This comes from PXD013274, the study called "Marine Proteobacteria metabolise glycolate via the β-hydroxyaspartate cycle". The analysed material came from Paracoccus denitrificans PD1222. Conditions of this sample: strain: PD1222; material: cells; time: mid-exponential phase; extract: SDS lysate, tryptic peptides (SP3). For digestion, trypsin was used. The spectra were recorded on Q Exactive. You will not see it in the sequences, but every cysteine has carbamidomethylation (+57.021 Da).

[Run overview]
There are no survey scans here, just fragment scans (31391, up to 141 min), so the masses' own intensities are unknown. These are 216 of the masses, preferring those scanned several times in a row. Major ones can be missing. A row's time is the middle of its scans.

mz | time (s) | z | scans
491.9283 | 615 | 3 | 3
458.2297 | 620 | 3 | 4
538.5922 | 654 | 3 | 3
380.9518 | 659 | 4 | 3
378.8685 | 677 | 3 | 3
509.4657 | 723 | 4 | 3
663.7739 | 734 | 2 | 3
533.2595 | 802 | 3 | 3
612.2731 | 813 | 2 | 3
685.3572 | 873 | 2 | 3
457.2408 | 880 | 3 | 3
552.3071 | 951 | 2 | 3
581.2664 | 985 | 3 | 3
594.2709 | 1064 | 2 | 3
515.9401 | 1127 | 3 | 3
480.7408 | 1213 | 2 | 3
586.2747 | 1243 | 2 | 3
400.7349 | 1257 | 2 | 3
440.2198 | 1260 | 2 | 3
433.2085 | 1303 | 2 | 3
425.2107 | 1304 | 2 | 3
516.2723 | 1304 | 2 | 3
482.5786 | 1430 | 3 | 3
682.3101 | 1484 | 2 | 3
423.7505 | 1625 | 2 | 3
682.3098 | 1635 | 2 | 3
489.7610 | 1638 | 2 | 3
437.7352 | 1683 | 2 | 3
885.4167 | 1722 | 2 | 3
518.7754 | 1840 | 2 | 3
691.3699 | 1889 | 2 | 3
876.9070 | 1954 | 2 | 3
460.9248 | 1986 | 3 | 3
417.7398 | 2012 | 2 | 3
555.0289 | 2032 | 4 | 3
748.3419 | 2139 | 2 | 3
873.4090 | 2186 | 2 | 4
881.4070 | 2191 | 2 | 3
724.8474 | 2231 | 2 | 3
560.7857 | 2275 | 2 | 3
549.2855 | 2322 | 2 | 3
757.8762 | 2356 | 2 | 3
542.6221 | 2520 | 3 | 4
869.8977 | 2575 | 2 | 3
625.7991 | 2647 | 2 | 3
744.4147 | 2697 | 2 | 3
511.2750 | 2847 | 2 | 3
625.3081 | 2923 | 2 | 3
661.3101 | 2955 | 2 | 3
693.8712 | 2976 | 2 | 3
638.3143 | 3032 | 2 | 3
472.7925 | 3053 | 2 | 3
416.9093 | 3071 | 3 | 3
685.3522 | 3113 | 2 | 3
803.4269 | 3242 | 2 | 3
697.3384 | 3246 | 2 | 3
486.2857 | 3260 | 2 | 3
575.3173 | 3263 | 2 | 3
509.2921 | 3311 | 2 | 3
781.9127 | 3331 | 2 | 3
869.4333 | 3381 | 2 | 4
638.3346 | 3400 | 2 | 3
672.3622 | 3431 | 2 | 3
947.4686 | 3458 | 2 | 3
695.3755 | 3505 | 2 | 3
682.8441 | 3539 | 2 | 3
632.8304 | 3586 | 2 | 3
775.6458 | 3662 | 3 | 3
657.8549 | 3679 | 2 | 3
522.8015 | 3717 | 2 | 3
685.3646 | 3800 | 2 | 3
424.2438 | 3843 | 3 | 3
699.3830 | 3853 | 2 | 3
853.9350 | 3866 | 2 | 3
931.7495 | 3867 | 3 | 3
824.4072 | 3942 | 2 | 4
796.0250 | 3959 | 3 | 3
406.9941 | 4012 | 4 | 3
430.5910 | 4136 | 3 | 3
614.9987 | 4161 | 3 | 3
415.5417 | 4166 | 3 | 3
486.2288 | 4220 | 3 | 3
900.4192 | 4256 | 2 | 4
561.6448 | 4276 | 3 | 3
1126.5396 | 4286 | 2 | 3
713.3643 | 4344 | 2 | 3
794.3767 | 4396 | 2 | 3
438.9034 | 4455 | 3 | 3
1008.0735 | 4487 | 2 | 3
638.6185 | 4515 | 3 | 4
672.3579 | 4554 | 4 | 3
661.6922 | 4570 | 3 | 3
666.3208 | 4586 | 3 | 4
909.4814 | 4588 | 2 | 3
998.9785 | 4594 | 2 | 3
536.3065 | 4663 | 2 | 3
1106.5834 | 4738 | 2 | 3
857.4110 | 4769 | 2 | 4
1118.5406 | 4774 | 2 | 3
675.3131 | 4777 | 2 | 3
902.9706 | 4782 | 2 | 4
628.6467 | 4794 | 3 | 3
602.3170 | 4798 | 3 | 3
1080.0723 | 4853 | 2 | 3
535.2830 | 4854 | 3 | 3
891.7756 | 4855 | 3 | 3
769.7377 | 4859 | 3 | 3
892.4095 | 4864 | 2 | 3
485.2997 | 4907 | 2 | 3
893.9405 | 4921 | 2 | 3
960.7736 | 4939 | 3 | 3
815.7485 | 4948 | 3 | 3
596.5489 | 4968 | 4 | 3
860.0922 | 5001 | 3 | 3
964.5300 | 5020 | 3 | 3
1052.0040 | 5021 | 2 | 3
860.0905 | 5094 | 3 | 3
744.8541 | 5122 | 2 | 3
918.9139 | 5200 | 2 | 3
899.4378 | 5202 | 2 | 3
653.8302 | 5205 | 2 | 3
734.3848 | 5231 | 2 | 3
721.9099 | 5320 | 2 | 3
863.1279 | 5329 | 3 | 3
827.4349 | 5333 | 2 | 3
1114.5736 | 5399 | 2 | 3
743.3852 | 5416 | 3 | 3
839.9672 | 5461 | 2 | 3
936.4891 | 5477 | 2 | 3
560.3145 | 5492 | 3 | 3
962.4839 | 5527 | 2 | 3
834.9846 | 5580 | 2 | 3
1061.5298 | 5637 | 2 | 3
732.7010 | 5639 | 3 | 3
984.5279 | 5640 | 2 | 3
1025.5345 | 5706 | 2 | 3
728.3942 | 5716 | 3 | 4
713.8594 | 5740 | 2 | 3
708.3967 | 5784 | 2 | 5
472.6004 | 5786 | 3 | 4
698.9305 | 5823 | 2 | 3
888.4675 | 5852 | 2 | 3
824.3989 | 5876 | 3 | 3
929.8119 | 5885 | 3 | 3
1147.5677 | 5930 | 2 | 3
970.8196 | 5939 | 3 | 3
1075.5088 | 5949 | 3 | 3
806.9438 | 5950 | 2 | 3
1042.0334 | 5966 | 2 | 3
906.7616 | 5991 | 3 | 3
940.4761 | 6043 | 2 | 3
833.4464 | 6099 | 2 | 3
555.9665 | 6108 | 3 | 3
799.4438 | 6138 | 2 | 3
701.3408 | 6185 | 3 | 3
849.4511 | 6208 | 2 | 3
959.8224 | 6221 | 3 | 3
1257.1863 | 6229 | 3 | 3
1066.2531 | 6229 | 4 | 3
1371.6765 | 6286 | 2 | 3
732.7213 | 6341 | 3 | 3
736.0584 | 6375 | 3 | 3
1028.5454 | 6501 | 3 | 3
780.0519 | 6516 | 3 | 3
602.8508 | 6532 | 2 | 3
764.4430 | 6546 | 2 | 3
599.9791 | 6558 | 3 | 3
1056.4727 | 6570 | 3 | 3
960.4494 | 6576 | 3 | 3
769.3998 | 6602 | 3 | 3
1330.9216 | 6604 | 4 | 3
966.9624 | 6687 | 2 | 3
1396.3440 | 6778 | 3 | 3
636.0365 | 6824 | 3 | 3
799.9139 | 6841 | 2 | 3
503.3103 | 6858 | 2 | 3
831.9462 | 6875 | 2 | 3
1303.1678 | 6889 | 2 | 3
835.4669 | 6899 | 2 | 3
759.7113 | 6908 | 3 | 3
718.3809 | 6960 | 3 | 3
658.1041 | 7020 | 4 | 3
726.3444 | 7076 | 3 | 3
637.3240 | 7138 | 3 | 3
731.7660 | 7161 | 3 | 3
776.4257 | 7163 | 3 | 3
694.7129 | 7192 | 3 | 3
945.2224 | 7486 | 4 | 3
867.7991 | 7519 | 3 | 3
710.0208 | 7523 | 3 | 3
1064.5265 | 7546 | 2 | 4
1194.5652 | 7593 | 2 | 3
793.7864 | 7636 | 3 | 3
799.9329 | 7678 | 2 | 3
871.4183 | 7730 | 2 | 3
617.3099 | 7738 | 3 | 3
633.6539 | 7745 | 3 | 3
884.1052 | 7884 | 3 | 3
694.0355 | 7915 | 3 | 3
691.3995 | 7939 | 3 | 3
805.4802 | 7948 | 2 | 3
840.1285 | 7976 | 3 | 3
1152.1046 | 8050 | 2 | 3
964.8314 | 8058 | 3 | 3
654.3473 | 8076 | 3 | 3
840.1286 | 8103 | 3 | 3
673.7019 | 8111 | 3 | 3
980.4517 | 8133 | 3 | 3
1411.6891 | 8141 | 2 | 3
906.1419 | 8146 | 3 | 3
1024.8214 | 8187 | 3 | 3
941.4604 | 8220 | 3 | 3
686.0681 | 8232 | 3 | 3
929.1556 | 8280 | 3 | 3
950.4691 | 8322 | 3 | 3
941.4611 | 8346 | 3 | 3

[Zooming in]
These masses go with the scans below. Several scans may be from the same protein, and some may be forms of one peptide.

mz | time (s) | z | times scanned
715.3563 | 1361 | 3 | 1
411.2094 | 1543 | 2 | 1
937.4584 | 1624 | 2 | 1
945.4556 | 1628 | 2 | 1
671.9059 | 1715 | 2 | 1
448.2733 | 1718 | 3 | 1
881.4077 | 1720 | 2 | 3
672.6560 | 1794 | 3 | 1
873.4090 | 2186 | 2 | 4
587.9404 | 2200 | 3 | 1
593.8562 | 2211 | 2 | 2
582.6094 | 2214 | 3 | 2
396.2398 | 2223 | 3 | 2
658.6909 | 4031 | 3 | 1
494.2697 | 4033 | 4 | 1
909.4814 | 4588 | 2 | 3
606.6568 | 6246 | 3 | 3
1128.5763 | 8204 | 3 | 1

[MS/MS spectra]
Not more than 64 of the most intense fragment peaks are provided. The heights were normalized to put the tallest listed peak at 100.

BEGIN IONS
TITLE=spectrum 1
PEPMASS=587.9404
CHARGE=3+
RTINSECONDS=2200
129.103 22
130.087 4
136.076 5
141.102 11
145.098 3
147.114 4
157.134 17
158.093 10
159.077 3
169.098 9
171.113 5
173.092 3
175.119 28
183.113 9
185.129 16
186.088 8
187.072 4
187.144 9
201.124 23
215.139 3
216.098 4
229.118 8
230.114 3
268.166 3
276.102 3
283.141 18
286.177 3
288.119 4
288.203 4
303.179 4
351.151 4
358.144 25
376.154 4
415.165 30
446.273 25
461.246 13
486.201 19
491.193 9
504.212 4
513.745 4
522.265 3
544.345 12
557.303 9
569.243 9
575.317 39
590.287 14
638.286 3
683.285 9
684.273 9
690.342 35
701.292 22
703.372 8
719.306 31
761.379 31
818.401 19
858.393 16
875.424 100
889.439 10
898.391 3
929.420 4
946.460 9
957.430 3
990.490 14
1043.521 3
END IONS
Assignment: EVM[Oxidation]GATNPANADEGTIR (99%)
Source protein: Nucleoside diphosphate kinase (ndk, A1B2U9)
Peaks accounted for: 141.102 (PA-28 internal), 145.098 (AT-28 internal), 158.093 (y1-17), 159.077 (GT internal), 169.098 (PA internal), 173.092 (AT internal), 175.119 (y1), 186.088 (AN internal), 187.072 (AD internal), 187.144 (TI-28 internal), 201.124 (a2), 215.139 (TI internal), 216.098 (TN internal), 229.118 (b2), 230.114 (GAT internal), 276.102 (M[Oxidation]GA internal), 283.141 (NPA internal), 288.119 (EGT internal), 288.203 (y2), 358.144 (b3-18), 376.154 (b3), 415.165 (b4-18), 446.273 (y4), 486.201 (b5-18), 504.212 (b5), 513.745 (y10-17^2), 522.265 (y10^2), 557.303 (y5-18), 575.317 (y5), 690.342 (y6), 701.292 (b7-18), 719.306 (b7), 761.379 (y7), 858.393 (y8-17), 875.424 (y8), 946.460 (y9), 1043.521 (y10)
Likely co-fragmented peptide: ALTADLESGAAR, 2+, precursor 587.81. Ions: 185.129 (b2), 286.177 (b3), 461.246 (y5), 590.287 (y6), 703.372 (y7), 818.401 (y8), 889.439 (y9), 990.490 (y10)

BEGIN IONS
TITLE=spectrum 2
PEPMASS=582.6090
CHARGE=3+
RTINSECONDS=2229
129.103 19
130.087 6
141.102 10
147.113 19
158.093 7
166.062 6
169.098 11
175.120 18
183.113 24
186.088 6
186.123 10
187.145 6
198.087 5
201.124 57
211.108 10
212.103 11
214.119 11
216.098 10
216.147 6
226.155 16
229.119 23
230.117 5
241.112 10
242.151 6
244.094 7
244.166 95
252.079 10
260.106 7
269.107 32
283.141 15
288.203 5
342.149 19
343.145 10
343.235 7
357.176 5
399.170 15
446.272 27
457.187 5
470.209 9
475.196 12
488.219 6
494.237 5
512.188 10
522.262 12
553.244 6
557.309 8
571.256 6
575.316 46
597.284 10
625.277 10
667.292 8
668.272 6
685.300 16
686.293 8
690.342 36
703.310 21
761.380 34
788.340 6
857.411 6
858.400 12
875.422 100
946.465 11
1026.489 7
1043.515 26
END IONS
Compared with scan 1, the neutral mass is about 15.99 Da lighter. The peaks in common include scan 1's y4, y5, y6, y7, y8, y9, y10 and y10^2. Moved by the same mass: scan 1's b5 to 488.219, b7 to 703.310.
Assignment: EVMGATNPANADEGTIR (99%)
Source protein: Nucleoside diphosphate kinase (ndk, A1B2U9)
Peaks accounted for: 141.102 (PA-28 internal), 158.093 (y1-17), 169.098 (PA internal), 175.120 (y1), 186.088 (AN internal), 186.123 (y3-18^2), 198.087 (TN-18 internal), 201.124 (a2), 211.108 (b2-18), 212.103 (NP internal), 216.098 (TN internal), 229.119 (b2), 260.106 (MGA internal), 283.141 (NPA internal), 288.203 (y2), 342.149 (b3-18), 399.170 (b4-18), 446.272 (y4), 470.209 (b5-18), 488.219 (b5), 522.262 (y10^2), 557.309 (y5-18), 571.256 (b6-18), 575.316 (y5), 685.300 (b7-18), 690.342 (y6), 703.310 (b7), 761.380 (y7), 857.411 (y8-18), 858.400 (y8-17), 875.422 (y8), 946.465 (y9), 1026.489 (y10-17), 1043.515 (y10)

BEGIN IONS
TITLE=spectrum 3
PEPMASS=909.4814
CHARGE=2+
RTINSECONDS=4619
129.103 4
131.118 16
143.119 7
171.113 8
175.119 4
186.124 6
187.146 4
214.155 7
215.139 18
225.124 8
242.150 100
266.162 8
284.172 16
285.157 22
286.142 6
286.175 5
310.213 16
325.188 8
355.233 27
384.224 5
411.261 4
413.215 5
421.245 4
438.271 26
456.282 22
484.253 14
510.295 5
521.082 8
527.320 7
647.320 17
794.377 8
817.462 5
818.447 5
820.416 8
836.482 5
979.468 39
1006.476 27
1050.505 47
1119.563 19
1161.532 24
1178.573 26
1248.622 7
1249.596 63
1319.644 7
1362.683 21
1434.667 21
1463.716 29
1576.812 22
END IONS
Assignment: IQLTLAQAGQFYAEHK (99%)
Source protein: Nucleoside diphosphate kinase (ndk, A1B2U9)
Peaks accounted for: 129.103 (y1-18), 187.146 (LT-28 internal), 214.155 (a2), 215.139 (LT internal), 225.124 (b2-17), 242.150 (b2), 266.162 (y2-18), 284.172 (y2), 286.175 (TLA internal), 355.233 (b3), 384.224 (LAQA internal), 413.215 (y3), 438.271 (b4-18), 456.282 (b4), 484.253 (y4), 647.320 (y5), 794.377 (y6), 979.468 (y8), 1050.505 (y9), 1161.532 (y10-17), 1178.573 (y10), 1249.596 (y11), 1362.683 (y12), 1463.716 (y13), 1576.812 (y14)

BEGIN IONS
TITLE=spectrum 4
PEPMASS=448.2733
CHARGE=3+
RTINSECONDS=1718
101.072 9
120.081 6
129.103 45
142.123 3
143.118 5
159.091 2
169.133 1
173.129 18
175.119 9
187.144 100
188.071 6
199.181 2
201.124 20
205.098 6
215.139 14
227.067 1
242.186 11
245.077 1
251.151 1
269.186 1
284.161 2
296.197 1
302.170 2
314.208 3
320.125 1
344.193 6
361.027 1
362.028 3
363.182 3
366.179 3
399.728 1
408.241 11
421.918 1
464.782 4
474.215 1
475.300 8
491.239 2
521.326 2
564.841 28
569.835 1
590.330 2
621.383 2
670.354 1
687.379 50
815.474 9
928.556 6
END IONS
Assignment: TLSIIKPDATKR (99%)
Source protein: Nucleoside diphosphate kinase (ndk, A1B2U9)
Peaks accounted for: 173.129 (LS-28 internal), 175.119 (y1), 187.144 (a2), 201.124 (LS internal), 215.139 (b2), 242.186 (IK internal), 284.161 (b3-18), 296.197 (LSI-18 internal), 302.170 (b3), 314.208 (LSI internal), 344.193 (y6^2), 399.728 (y7-17^2), 408.241 (y7^2), 464.782 (y8^2), 475.300 (y4), 521.326 (y9^2), 564.841 (y10^2), 590.330 (y5), 621.383 (y11^2), 670.354 (y6-17), 687.379 (y6), 815.474 (y7), 928.556 (y8)

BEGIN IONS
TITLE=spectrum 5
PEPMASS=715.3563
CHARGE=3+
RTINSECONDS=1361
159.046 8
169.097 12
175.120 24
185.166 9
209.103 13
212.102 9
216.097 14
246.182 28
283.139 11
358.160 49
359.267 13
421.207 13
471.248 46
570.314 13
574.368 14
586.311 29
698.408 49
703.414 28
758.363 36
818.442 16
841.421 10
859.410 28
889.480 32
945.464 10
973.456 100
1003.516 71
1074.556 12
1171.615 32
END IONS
Assignment: NREVMGATNPANADEGTIRK (90%)
Source protein: Nucleoside diphosphate kinase (ndk, A1B2U9)
Peaks accounted for: 169.097 (PA internal), 212.102 (NP internal), 216.097 (TN internal), 283.139 (NPA internal), 421.207 (b8-18^2), 574.368 (y5), 586.311 (y11^2), 703.414 (y6), 758.363 (b7), 818.442 (y7), 859.410 (b8), 889.480 (y8), 945.464 (a9), 973.456 (b9), 1003.516 (y9), 1074.556 (y10), 1171.615 (y11)

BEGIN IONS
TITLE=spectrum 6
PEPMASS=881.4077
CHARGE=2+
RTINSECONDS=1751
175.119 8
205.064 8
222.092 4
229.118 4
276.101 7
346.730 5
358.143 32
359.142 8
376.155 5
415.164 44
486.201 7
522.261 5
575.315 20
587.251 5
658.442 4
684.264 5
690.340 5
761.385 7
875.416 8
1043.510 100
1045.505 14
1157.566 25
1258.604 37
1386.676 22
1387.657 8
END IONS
Same neutral mass as scan 1, at another charge, but 7 min earlier. The peaks in common include that scan's b3, y1, y5, y6, y7, y8, y10 and y10^2.
Assignment: EVM[Oxidation]GATNPANADEGTIR (99%)
Source protein: Nucleoside diphosphate kinase (ndk, A1B2U9)
Peaks accounted for: 175.119 (y1), 205.064 (M[Oxidation]G internal), 229.118 (b2), 276.101 (M[Oxidation]GA internal), 358.143 (b3-18), 376.155 (b3), 415.164 (b4-18), 486.201 (b5-18), 522.261 (y10^2), 575.315 (y5), 587.251 (b6-18), 690.340 (y6), 761.385 (y7), 875.416 (y8), 1043.510 (y10), 1157.566 (y11), 1258.604 (y12), 1386.676 (y14)

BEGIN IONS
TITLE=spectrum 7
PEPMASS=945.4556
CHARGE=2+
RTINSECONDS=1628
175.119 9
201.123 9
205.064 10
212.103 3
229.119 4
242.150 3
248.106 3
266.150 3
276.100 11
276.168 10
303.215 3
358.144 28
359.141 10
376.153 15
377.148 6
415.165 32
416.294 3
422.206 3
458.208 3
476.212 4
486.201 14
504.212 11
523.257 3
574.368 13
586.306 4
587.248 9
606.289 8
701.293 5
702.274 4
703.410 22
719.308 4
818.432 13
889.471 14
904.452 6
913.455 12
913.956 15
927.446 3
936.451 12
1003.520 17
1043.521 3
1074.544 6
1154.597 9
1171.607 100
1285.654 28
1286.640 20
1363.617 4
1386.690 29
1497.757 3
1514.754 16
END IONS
Relative to scan 6, the neutral mass is about 128.10 Da heavier. The peaks in common include that scan's b2 and b3. Moved by the same mass: scan 6's y1 to 303.215 (y2 here), y5 to 703.410 (y6 here), y6 to 818.432 (y7 here), y7 to 889.471 (y8 here), y8 to 1003.520 (y9 here).
Assignment: EVM[Oxidation]GATNPANADEGTIRK (99%)
Source protein: Nucleoside diphosphate kinase (ndk, A1B2U9)
Peaks accounted for: 201.123 (a2), 205.064 (M[Oxidation]G internal), 212.103 (NP internal), 229.119 (b2), 276.100 (M[Oxidation]GA internal), 303.215 (y2), 358.144 (b3-18), 376.153 (b3), 377.148 (M[Oxidation]GAT internal), 415.165 (b4-18), 416.294 (y3), 486.201 (b5-18), 504.212 (b5), 574.368 (y5), 586.306 (y11^2), 587.248 (b6-18), 701.293 (b7-18), 702.274 (b7-17), 703.410 (y6), 719.308 (b7), 818.432 (y7), 889.471 (y8), 913.455 (parent-64^2), 913.956 (parent-64^2 isotope), 936.451 (parent-18^2), 1003.520 (y9), 1074.544 (y10), 1154.597 (y11-17), 1171.607 (y11), 1285.654 (y12), 1386.690 (y13), 1497.757 (y15-17), 1514.754 (y15)

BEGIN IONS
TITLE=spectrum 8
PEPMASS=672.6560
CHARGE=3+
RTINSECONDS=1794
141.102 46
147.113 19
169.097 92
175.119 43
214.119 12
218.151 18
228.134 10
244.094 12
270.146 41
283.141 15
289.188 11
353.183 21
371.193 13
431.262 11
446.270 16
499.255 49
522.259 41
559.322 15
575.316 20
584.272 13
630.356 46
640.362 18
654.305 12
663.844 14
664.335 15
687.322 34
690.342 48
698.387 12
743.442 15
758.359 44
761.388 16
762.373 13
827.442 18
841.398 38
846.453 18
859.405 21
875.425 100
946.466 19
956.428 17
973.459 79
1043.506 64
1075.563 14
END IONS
Against scan 5, the neutral mass is about 128.10 Da lighter. Recurring here: scan 5's b7, b8 and b9. Shifted by that mass: scan 5's y5 to 446.270 (y4 here), y6 to 575.316 (y5 here), y7 to 690.342 (y6 here), y8 to 761.388 (y7 here), y9 to 875.425 (y8 here).
Assignment: NREVMGATNPANADEGTIR (99%)
Source protein: Nucleoside diphosphate kinase (ndk, A1B2U9)
Peaks accounted for: 141.102 (PA-28 internal), 169.097 (PA internal), 175.119 (y1), 283.141 (NPA internal), 446.270 (y4), 499.255 (b4), 522.259 (y10^2), 575.316 (y5), 687.322 (b6), 690.342 (y6), 758.359 (b7), 761.388 (y7), 841.398 (b8-18), 859.405 (b8), 875.425 (y8), 946.466 (y9), 956.428 (b9-17), 973.459 (b9), 1043.506 (y10)

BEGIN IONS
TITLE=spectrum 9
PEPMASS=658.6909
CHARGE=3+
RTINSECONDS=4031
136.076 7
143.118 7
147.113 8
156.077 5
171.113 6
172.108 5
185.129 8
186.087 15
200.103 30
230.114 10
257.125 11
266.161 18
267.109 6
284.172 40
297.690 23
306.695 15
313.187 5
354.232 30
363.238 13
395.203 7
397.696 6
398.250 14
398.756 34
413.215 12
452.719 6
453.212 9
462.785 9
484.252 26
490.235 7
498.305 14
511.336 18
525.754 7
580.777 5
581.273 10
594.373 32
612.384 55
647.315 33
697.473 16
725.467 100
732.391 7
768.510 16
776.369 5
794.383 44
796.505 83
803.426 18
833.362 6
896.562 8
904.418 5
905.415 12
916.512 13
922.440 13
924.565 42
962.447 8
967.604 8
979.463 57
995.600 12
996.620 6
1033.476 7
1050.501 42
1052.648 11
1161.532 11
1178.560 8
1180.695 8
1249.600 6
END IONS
Relative to scan 3, the neutral mass is about 156.10 Da heavier. The peaks in common include that scan's y3, y4, y5, y6, y8, y9, y10 and y11. Moved by the same mass: that scan's b2 to 398.250 (b3 here), b3 to 511.336 (b4 here), b4 to 612.384 (b5 here).
Assignment: RIQLTLAQAGQFYAEHK (99%)
Source protein: Nucleoside diphosphate kinase (ndk, A1B2U9)
Peaks accounted for: 136.076 (imm Y), 147.113 (y1), 172.108 (AQ-28 internal), 185.129 (LA internal), 186.087 (GQ internal), 200.103 (AQ internal), 257.125 (QAG internal), 266.161 (y2-18), 267.109 (EH internal), 284.172 (y2), 297.690 (b5-18^2), 306.695 (b5^2), 313.187 (LAQ internal), 354.232 (b6-18^2), 363.238 (b6^2), 395.203 (y3-18), 397.696 (y6^2), 398.250 (b3), 398.756 (b7^2), 413.215 (y3), 452.719 (y7-18^2), 453.212 (y7-17^2), 462.785 (b8^2), 484.252 (y4), 490.235 (y8^2), 498.305 (b9^2), 511.336 (b4), 525.754 (y9^2), 580.777 (y10-18^2), 581.273 (y10-17^2), 594.373 (b5-18), 612.384 (b5), 647.315 (y5), 697.473 (a6), 725.467 (b6), 768.510 (a7), 776.369 (y6-18), 794.383 (y6), 796.505 (b7), 905.415 (y7-17), 922.440 (y7), 924.565 (b8), 967.604 (a9), 979.463 (y8), 995.600 (b9), 1033.476 (y9-17), 1050.501 (y9), 1161.532 (y10-17), 1178.560 (y10), 1249.600 (y11)

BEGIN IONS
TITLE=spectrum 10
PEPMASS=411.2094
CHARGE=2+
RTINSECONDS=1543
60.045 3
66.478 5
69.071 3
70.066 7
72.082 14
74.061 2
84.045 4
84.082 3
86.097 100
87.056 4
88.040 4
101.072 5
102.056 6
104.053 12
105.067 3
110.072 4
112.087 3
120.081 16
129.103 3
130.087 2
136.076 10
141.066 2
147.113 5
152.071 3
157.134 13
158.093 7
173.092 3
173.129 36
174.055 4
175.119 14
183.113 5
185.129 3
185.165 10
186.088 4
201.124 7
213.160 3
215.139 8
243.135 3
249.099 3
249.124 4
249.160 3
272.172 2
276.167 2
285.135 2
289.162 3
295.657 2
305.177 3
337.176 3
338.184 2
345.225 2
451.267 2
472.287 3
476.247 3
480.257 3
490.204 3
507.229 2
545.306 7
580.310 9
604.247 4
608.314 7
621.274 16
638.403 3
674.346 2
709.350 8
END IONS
Assignment: FEEAGLR (95%)
Source protein: Nucleoside diphosphate kinase (ndk, A1B2U9)
Peaks accounted for: 84.045 (imm E-18), 86.097 (imm L/I), 102.056 (imm E), 112.087 (imm R-17), 120.081 (imm F), 158.093 (y1-17), 175.119 (y1), 249.124 (a2), 345.225 (y3), 545.306 (y5), 674.346 (y6)

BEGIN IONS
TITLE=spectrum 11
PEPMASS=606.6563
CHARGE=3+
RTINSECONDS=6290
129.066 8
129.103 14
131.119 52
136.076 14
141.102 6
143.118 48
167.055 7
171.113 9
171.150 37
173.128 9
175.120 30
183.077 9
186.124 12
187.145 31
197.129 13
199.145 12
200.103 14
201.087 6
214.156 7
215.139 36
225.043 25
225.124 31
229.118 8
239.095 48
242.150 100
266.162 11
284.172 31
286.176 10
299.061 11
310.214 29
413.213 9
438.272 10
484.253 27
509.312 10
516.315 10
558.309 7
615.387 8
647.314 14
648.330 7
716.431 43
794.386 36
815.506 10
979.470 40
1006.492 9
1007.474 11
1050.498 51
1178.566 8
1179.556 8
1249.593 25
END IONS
Same neutral mass as scan 3, in a different charge state, but 28 min later. The peaks in common include scan 3's y3, y4, y5, y6, y8, y9, y10 and y11.
Assignment: IQLTLAQAGQFYAEHK (99%)
Source protein: Nucleoside diphosphate kinase (ndk, A1B2U9)
Peaks accounted for: 129.103 (y1-18), 136.076 (imm Y), 214.156 (a2), 225.124 (b2-17), 242.150 (b2), 266.162 (y2-18), 284.172 (y2), 286.176 (TLA internal), 413.213 (y3), 438.272 (b4-18), 484.253 (y4), 647.314 (y5), 794.386 (y6), 979.470 (y8), 1050.498 (y9), 1178.566 (y10), 1249.593 (y11)

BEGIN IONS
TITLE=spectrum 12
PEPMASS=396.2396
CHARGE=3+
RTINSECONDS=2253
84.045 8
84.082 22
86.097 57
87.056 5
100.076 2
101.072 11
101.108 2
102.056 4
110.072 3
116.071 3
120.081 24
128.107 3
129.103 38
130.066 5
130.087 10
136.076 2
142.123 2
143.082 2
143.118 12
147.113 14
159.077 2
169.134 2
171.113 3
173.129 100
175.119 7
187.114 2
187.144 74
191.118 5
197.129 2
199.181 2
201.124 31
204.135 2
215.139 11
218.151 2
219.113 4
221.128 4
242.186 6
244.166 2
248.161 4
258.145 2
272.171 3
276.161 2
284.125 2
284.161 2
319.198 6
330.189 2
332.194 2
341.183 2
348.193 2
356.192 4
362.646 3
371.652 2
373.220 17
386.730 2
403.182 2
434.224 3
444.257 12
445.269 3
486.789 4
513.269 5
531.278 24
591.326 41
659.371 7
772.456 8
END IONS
Compared with scan 4, the neutral mass is about 156.10 Da lighter. Recurring here: scan 4's b2. Shifted by that mass, divided by the ion's charge: that scan's y4 to 319.198 (y3 here), y5 to 434.224 (y4 here), y6 to 531.278 (y5 here), y7 to 659.371 (y6 here), y7^2 to 330.189 (y6^2 here).
Assignment: TLSIIKPDATK (99%)
Source protein: Nucleoside diphosphate kinase (ndk, A1B2U9)
Peaks accounted for: 84.082 (imm K-17), 86.097 (imm L/I), 101.108 (imm K), 116.071 (y2-17^2), 129.103 (y1-18), 130.087 (y1-17), 147.113 (y1), 187.144 (a2), 197.129 (b2-18), 215.139 (b2), 248.161 (y2), 284.125 (PDA internal), 284.161 (b3-18), 319.198 (y3), 330.189 (y6^2), 341.183 (KPD internal), 386.730 (y7^2), 434.224 (y4), 486.789 (y9^2), 513.269 (y5-18), 531.278 (y5), 659.371 (y6), 772.456 (y7)
Likely co-fragmented peptide: SLFAPTR, 2+, precursor 396.22. Ions: 175.119 (y1), 201.124 (b2), 348.193 (b3), 373.220 (y3), 444.257 (y4), 591.326 (y5)

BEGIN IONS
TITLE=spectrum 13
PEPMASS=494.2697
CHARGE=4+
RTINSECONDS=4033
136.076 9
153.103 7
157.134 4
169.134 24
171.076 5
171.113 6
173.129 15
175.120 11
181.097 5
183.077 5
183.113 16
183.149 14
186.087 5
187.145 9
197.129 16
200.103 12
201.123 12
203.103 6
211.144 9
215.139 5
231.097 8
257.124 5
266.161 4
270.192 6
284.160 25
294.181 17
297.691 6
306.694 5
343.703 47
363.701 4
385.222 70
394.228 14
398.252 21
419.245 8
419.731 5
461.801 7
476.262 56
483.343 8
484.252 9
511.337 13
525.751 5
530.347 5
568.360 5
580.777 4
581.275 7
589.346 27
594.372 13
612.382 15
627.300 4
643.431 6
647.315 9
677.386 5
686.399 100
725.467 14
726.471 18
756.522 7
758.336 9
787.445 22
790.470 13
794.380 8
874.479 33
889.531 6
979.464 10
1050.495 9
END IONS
Same neutral mass as scan 9, at another charge and at about the same time. Shared peaks include that scan's b5^2, b6, y4, y5, y6, y8, y9 and y9^2.
Assignment: RIQLTLAQAGQFYAEHK (99%)
Source protein: Nucleoside diphosphate kinase (ndk, A1B2U9)
Peaks accounted for: 136.076 (imm Y), 266.161 (y2-18), 270.192 (b2), 297.691 (b5-18^2), 306.694 (b5^2), 398.252 (b3), 483.343 (a4), 484.252 (y4), 511.337 (b4), 525.751 (y9^2), 580.777 (y10-18^2), 581.275 (y10-17^2), 594.372 (b5-18), 612.382 (b5), 647.315 (y5), 725.467 (b6), 794.380 (y6), 979.464 (y8), 1050.495 (y9)
Likely co-fragmented peptide: ISTPLGPFR, 2+, precursor 494.29. Ions: 175.120 (y1), 201.123 (b2), 476.262 (y4), 589.346 (y5), 686.399 (y6), 787.445 (y7), 874.479 (y8)

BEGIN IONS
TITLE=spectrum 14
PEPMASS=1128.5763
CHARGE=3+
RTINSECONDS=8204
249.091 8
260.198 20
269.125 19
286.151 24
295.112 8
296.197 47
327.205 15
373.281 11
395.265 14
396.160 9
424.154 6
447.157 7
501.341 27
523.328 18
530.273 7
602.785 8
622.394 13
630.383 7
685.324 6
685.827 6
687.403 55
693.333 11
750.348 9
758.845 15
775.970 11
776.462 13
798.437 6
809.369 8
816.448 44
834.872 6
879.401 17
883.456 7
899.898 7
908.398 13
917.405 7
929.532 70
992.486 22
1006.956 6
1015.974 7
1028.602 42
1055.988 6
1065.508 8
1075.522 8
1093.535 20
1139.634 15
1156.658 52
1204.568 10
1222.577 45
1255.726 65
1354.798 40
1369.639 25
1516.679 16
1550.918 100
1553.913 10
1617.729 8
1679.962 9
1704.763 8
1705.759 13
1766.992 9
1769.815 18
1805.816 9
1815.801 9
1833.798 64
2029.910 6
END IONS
Assignment: ERPFYGELTEFM[Oxidation]TSEPVVVQVLEGEGAILK (99%)
Source protein: Nucleoside diphosphate kinase (ndk, A1B2U9)
Peaks accounted for: 249.091 (M[Oxidation]T internal), 260.198 (y2), 269.125 (b2-17), 286.151 (b2), 295.112 (FM[Oxidation] internal), 296.197 (PVV internal), 327.205 (VVQ internal), 373.281 (y3), 395.265 (PVVV internal), 396.160 (FM[Oxidation]T internal), 424.154 (EFM[Oxidation] internal), 501.341 (y5), 523.328 (PVVVQ internal), 530.273 (b4), 602.785 (b10-18^2), 622.394 (PVVVQV internal), 630.383 (y6), 685.324 (b11^2), 685.827 (b11^2 isotope), 687.403 (y7), 693.333 (b5), 758.845 (b12^2), 775.970 (y15^2), 798.437 (y8-18), 809.369 (b13^2), 816.448 (y8), 879.401 (b7), 908.398 (b15-18^2), 917.405 (b15^2), 929.532 (y9), 992.486 (b8), 1006.956 (b17-17^2), 1028.602 (y10), 1055.988 (b18-18^2), 1075.522 (b9-18), 1093.535 (b9), 1139.634 (y11-17), 1156.658 (y11), 1204.568 (b10-18), 1222.577 (b10), 1255.726 (y12), 1354.798 (y13), 1369.639 (b11), 1516.679 (b12), 1550.918 (y15), 1617.729 (b13), 1679.962 (y16), 1704.763 (b14), 1705.759 (b14 isotope), 1766.992 (y17), 1769.815 (b15-64), 1805.816 (a15), 1815.801 (b15-18), 1833.798 (b15), 2029.910 (b17)

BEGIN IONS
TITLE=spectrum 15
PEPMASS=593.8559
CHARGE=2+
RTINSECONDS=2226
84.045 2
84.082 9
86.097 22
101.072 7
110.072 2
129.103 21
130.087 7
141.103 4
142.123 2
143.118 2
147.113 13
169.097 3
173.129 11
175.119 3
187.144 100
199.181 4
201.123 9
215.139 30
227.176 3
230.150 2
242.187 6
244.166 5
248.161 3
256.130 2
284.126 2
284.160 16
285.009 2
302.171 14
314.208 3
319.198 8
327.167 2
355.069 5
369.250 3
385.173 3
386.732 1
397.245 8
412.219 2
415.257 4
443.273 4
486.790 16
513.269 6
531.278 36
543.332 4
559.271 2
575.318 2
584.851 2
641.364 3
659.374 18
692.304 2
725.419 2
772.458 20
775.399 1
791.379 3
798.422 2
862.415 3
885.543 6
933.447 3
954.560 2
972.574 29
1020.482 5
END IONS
The same neutral mass as scan 12, in a different charge state and at about the same time. The peaks in common include that scan's y1, y2, y3, y5, y6, y7, y7^2 and y9^2.
Assignment: TLSIIKPDATK (99%)
Source protein: Nucleoside diphosphate kinase (ndk, A1B2U9)
Peaks accounted for: 84.082 (imm K-17), 86.097 (imm L/I), 129.103 (y1-18), 130.087 (y1-17), 147.113 (y1), 173.129 (LS-28 internal), 187.144 (a2), 199.181 (II-28 internal), 201.123 (LS internal), 215.139 (b2), 227.176 (II internal), 230.150 (y2-18), 242.187 (IK internal), 248.161 (y2), 284.126 (PDA internal), 284.160 (b3-18), 302.171 (b3), 314.208 (LSI internal), 319.198 (y3), 385.173 (PDAT internal), 386.732 (y7^2), 397.245 (b4-18), 412.219 (KPDA internal), 415.257 (b4), 443.273 (y8^2), 486.790 (y9^2), 513.269 (y5-18), 531.278 (y5), 543.332 (y10^2), 584.851 (parent-18^2), 641.364 (y6-18), 659.374 (y6), 772.458 (y7), 885.543 (y8), 954.560 (y9-18), 972.574 (y9)

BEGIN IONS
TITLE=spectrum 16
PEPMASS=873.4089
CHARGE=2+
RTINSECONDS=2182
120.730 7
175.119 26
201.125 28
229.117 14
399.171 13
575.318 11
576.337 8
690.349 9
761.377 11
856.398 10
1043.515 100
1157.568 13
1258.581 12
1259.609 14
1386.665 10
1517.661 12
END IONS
Same neutral mass as scan 2, at another charge. Recurring here: that scan's b2, y1, y5, y6, y7 and y10.
Assignment: EVMGATNPANADEGTIR (99%)
Source protein: Nucleoside diphosphate kinase (ndk, A1B2U9)
Peaks accounted for: 175.119 (y1), 201.125 (a2), 229.117 (b2), 399.171 (b4-18), 575.318 (y5), 690.349 (y6), 761.377 (y7), 1043.515 (y10), 1157.568 (y11), 1258.581 (y12), 1386.665 (y14)

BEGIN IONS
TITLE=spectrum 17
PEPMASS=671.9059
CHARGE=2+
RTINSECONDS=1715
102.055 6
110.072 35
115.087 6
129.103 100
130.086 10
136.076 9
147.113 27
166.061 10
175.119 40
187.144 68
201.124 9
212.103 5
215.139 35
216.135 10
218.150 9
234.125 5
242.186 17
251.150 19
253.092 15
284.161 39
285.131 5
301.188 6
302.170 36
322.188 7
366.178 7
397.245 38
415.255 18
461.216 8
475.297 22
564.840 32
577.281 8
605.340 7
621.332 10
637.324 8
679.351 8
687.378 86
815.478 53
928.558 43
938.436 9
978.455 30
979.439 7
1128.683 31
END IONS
The same neutral mass as scan 4, at another charge and at about the same time. Recurring here: scan 4's b2, b3, y1, y4, y6, y7, y8 and y10^2.
Assignment: TLSIIKPDATKR (99%)
Source protein: Nucleoside diphosphate kinase (ndk, A1B2U9)
Peaks accounted for: 175.119 (y1), 187.144 (a2), 201.124 (LS internal), 215.139 (b2), 242.186 (IK internal), 284.161 (b3-18), 301.188 (ATK internal), 302.170 (b3), 397.245 (b4-18), 415.255 (b4), 475.297 (y4), 564.840 (y10^2), 687.378 (y6), 815.478 (y7), 928.558 (y8), 1128.683 (y10)

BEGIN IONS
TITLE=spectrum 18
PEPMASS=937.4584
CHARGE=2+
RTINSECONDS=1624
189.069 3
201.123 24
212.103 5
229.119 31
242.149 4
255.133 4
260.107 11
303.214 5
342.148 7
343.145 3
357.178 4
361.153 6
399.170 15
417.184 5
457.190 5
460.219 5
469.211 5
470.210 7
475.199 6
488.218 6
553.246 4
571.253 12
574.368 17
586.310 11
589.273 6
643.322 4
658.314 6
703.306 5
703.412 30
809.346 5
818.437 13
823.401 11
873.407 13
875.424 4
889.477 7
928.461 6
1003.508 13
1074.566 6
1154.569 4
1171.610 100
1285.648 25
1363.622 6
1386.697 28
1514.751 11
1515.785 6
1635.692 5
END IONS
Against scan 7, this peptide measures about 15.99 Da lighter. Recurring here: that scan's y8, y9, y10, y11, y11^2, y12, y13 and y15. Shifted by that mass: that scan's b5 to 488.218, b7 to 703.306.
Assignment: EVMGATNPANADEGTIRK (99%)
Source protein: Nucleoside diphosphate kinase (ndk, A1B2U9)
Peaks accounted for: 189.069 (MG internal), 201.123 (a2), 212.103 (NP internal), 229.119 (b2), 260.107 (MGA internal), 303.214 (y2), 342.148 (b3-18), 361.153 (MGAT internal), 399.170 (b4-18), 417.184 (b4), 470.210 (b5-18), 488.218 (b5), 571.253 (b6-18), 574.368 (y5), 586.310 (y11^2), 589.273 (b6), 643.322 (y12^2), 703.306 (b7), 703.412 (y6), 818.437 (y7), 823.401 (y16^2), 889.477 (y8), 928.461 (parent-18^2), 1003.508 (y9), 1074.566 (y10), 1154.569 (y11-17), 1171.610 (y11), 1285.648 (y12), 1386.697 (y13), 1514.751 (y15)

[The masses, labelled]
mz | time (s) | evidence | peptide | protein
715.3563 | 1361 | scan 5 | NREVMGATNPANADEGTIRK | ndk
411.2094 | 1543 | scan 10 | FEEAGLR | ndk
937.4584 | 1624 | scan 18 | EVMGATNPANADEGTIRK | ndk
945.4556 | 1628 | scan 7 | EVM[Oxidation]GATNPANADEGTIRK | ndk
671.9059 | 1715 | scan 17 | TLSIIKPDATKR | ndk
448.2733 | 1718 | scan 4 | TLSIIKPDATKR | ndk
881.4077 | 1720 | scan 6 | EVM[Oxidation]GATNPANADEGTIR | ndk
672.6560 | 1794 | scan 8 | NREVMGATNPANADEGTIR | ndk
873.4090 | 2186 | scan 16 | EVMGATNPANADEGTIR | ndk
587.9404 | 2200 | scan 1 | EVM[Oxidation]GATNPANADEGTIR | ndk
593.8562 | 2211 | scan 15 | TLSIIKPDATK | ndk
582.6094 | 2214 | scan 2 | EVMGATNPANADEGTIR | ndk
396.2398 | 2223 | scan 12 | TLSIIKPDATK | ndk
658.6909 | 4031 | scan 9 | RIQLTLAQAGQFYAEHK | ndk
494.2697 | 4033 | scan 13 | RIQLTLAQAGQFYAEHK | ndk
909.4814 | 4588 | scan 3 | IQLTLAQAGQFYAEHK | ndk
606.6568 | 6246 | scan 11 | IQLTLAQAGQFYAEHK | ndk
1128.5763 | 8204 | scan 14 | ERPFYGELTEFM[Oxidation]TSEPVVVQVLEGEGAILK | ndk

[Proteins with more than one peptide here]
- Scans 1, 2, 3, 4, 5, 6, 7, 8, 9, 10, 11, 12, 13, 14, 15, 16, 17 and 18: 10 peptides of Nucleoside diphosphate kinase (ndk, A1B2U9). These scans cover residues 6-17, 27-33 and 39-105 of its 140 residues.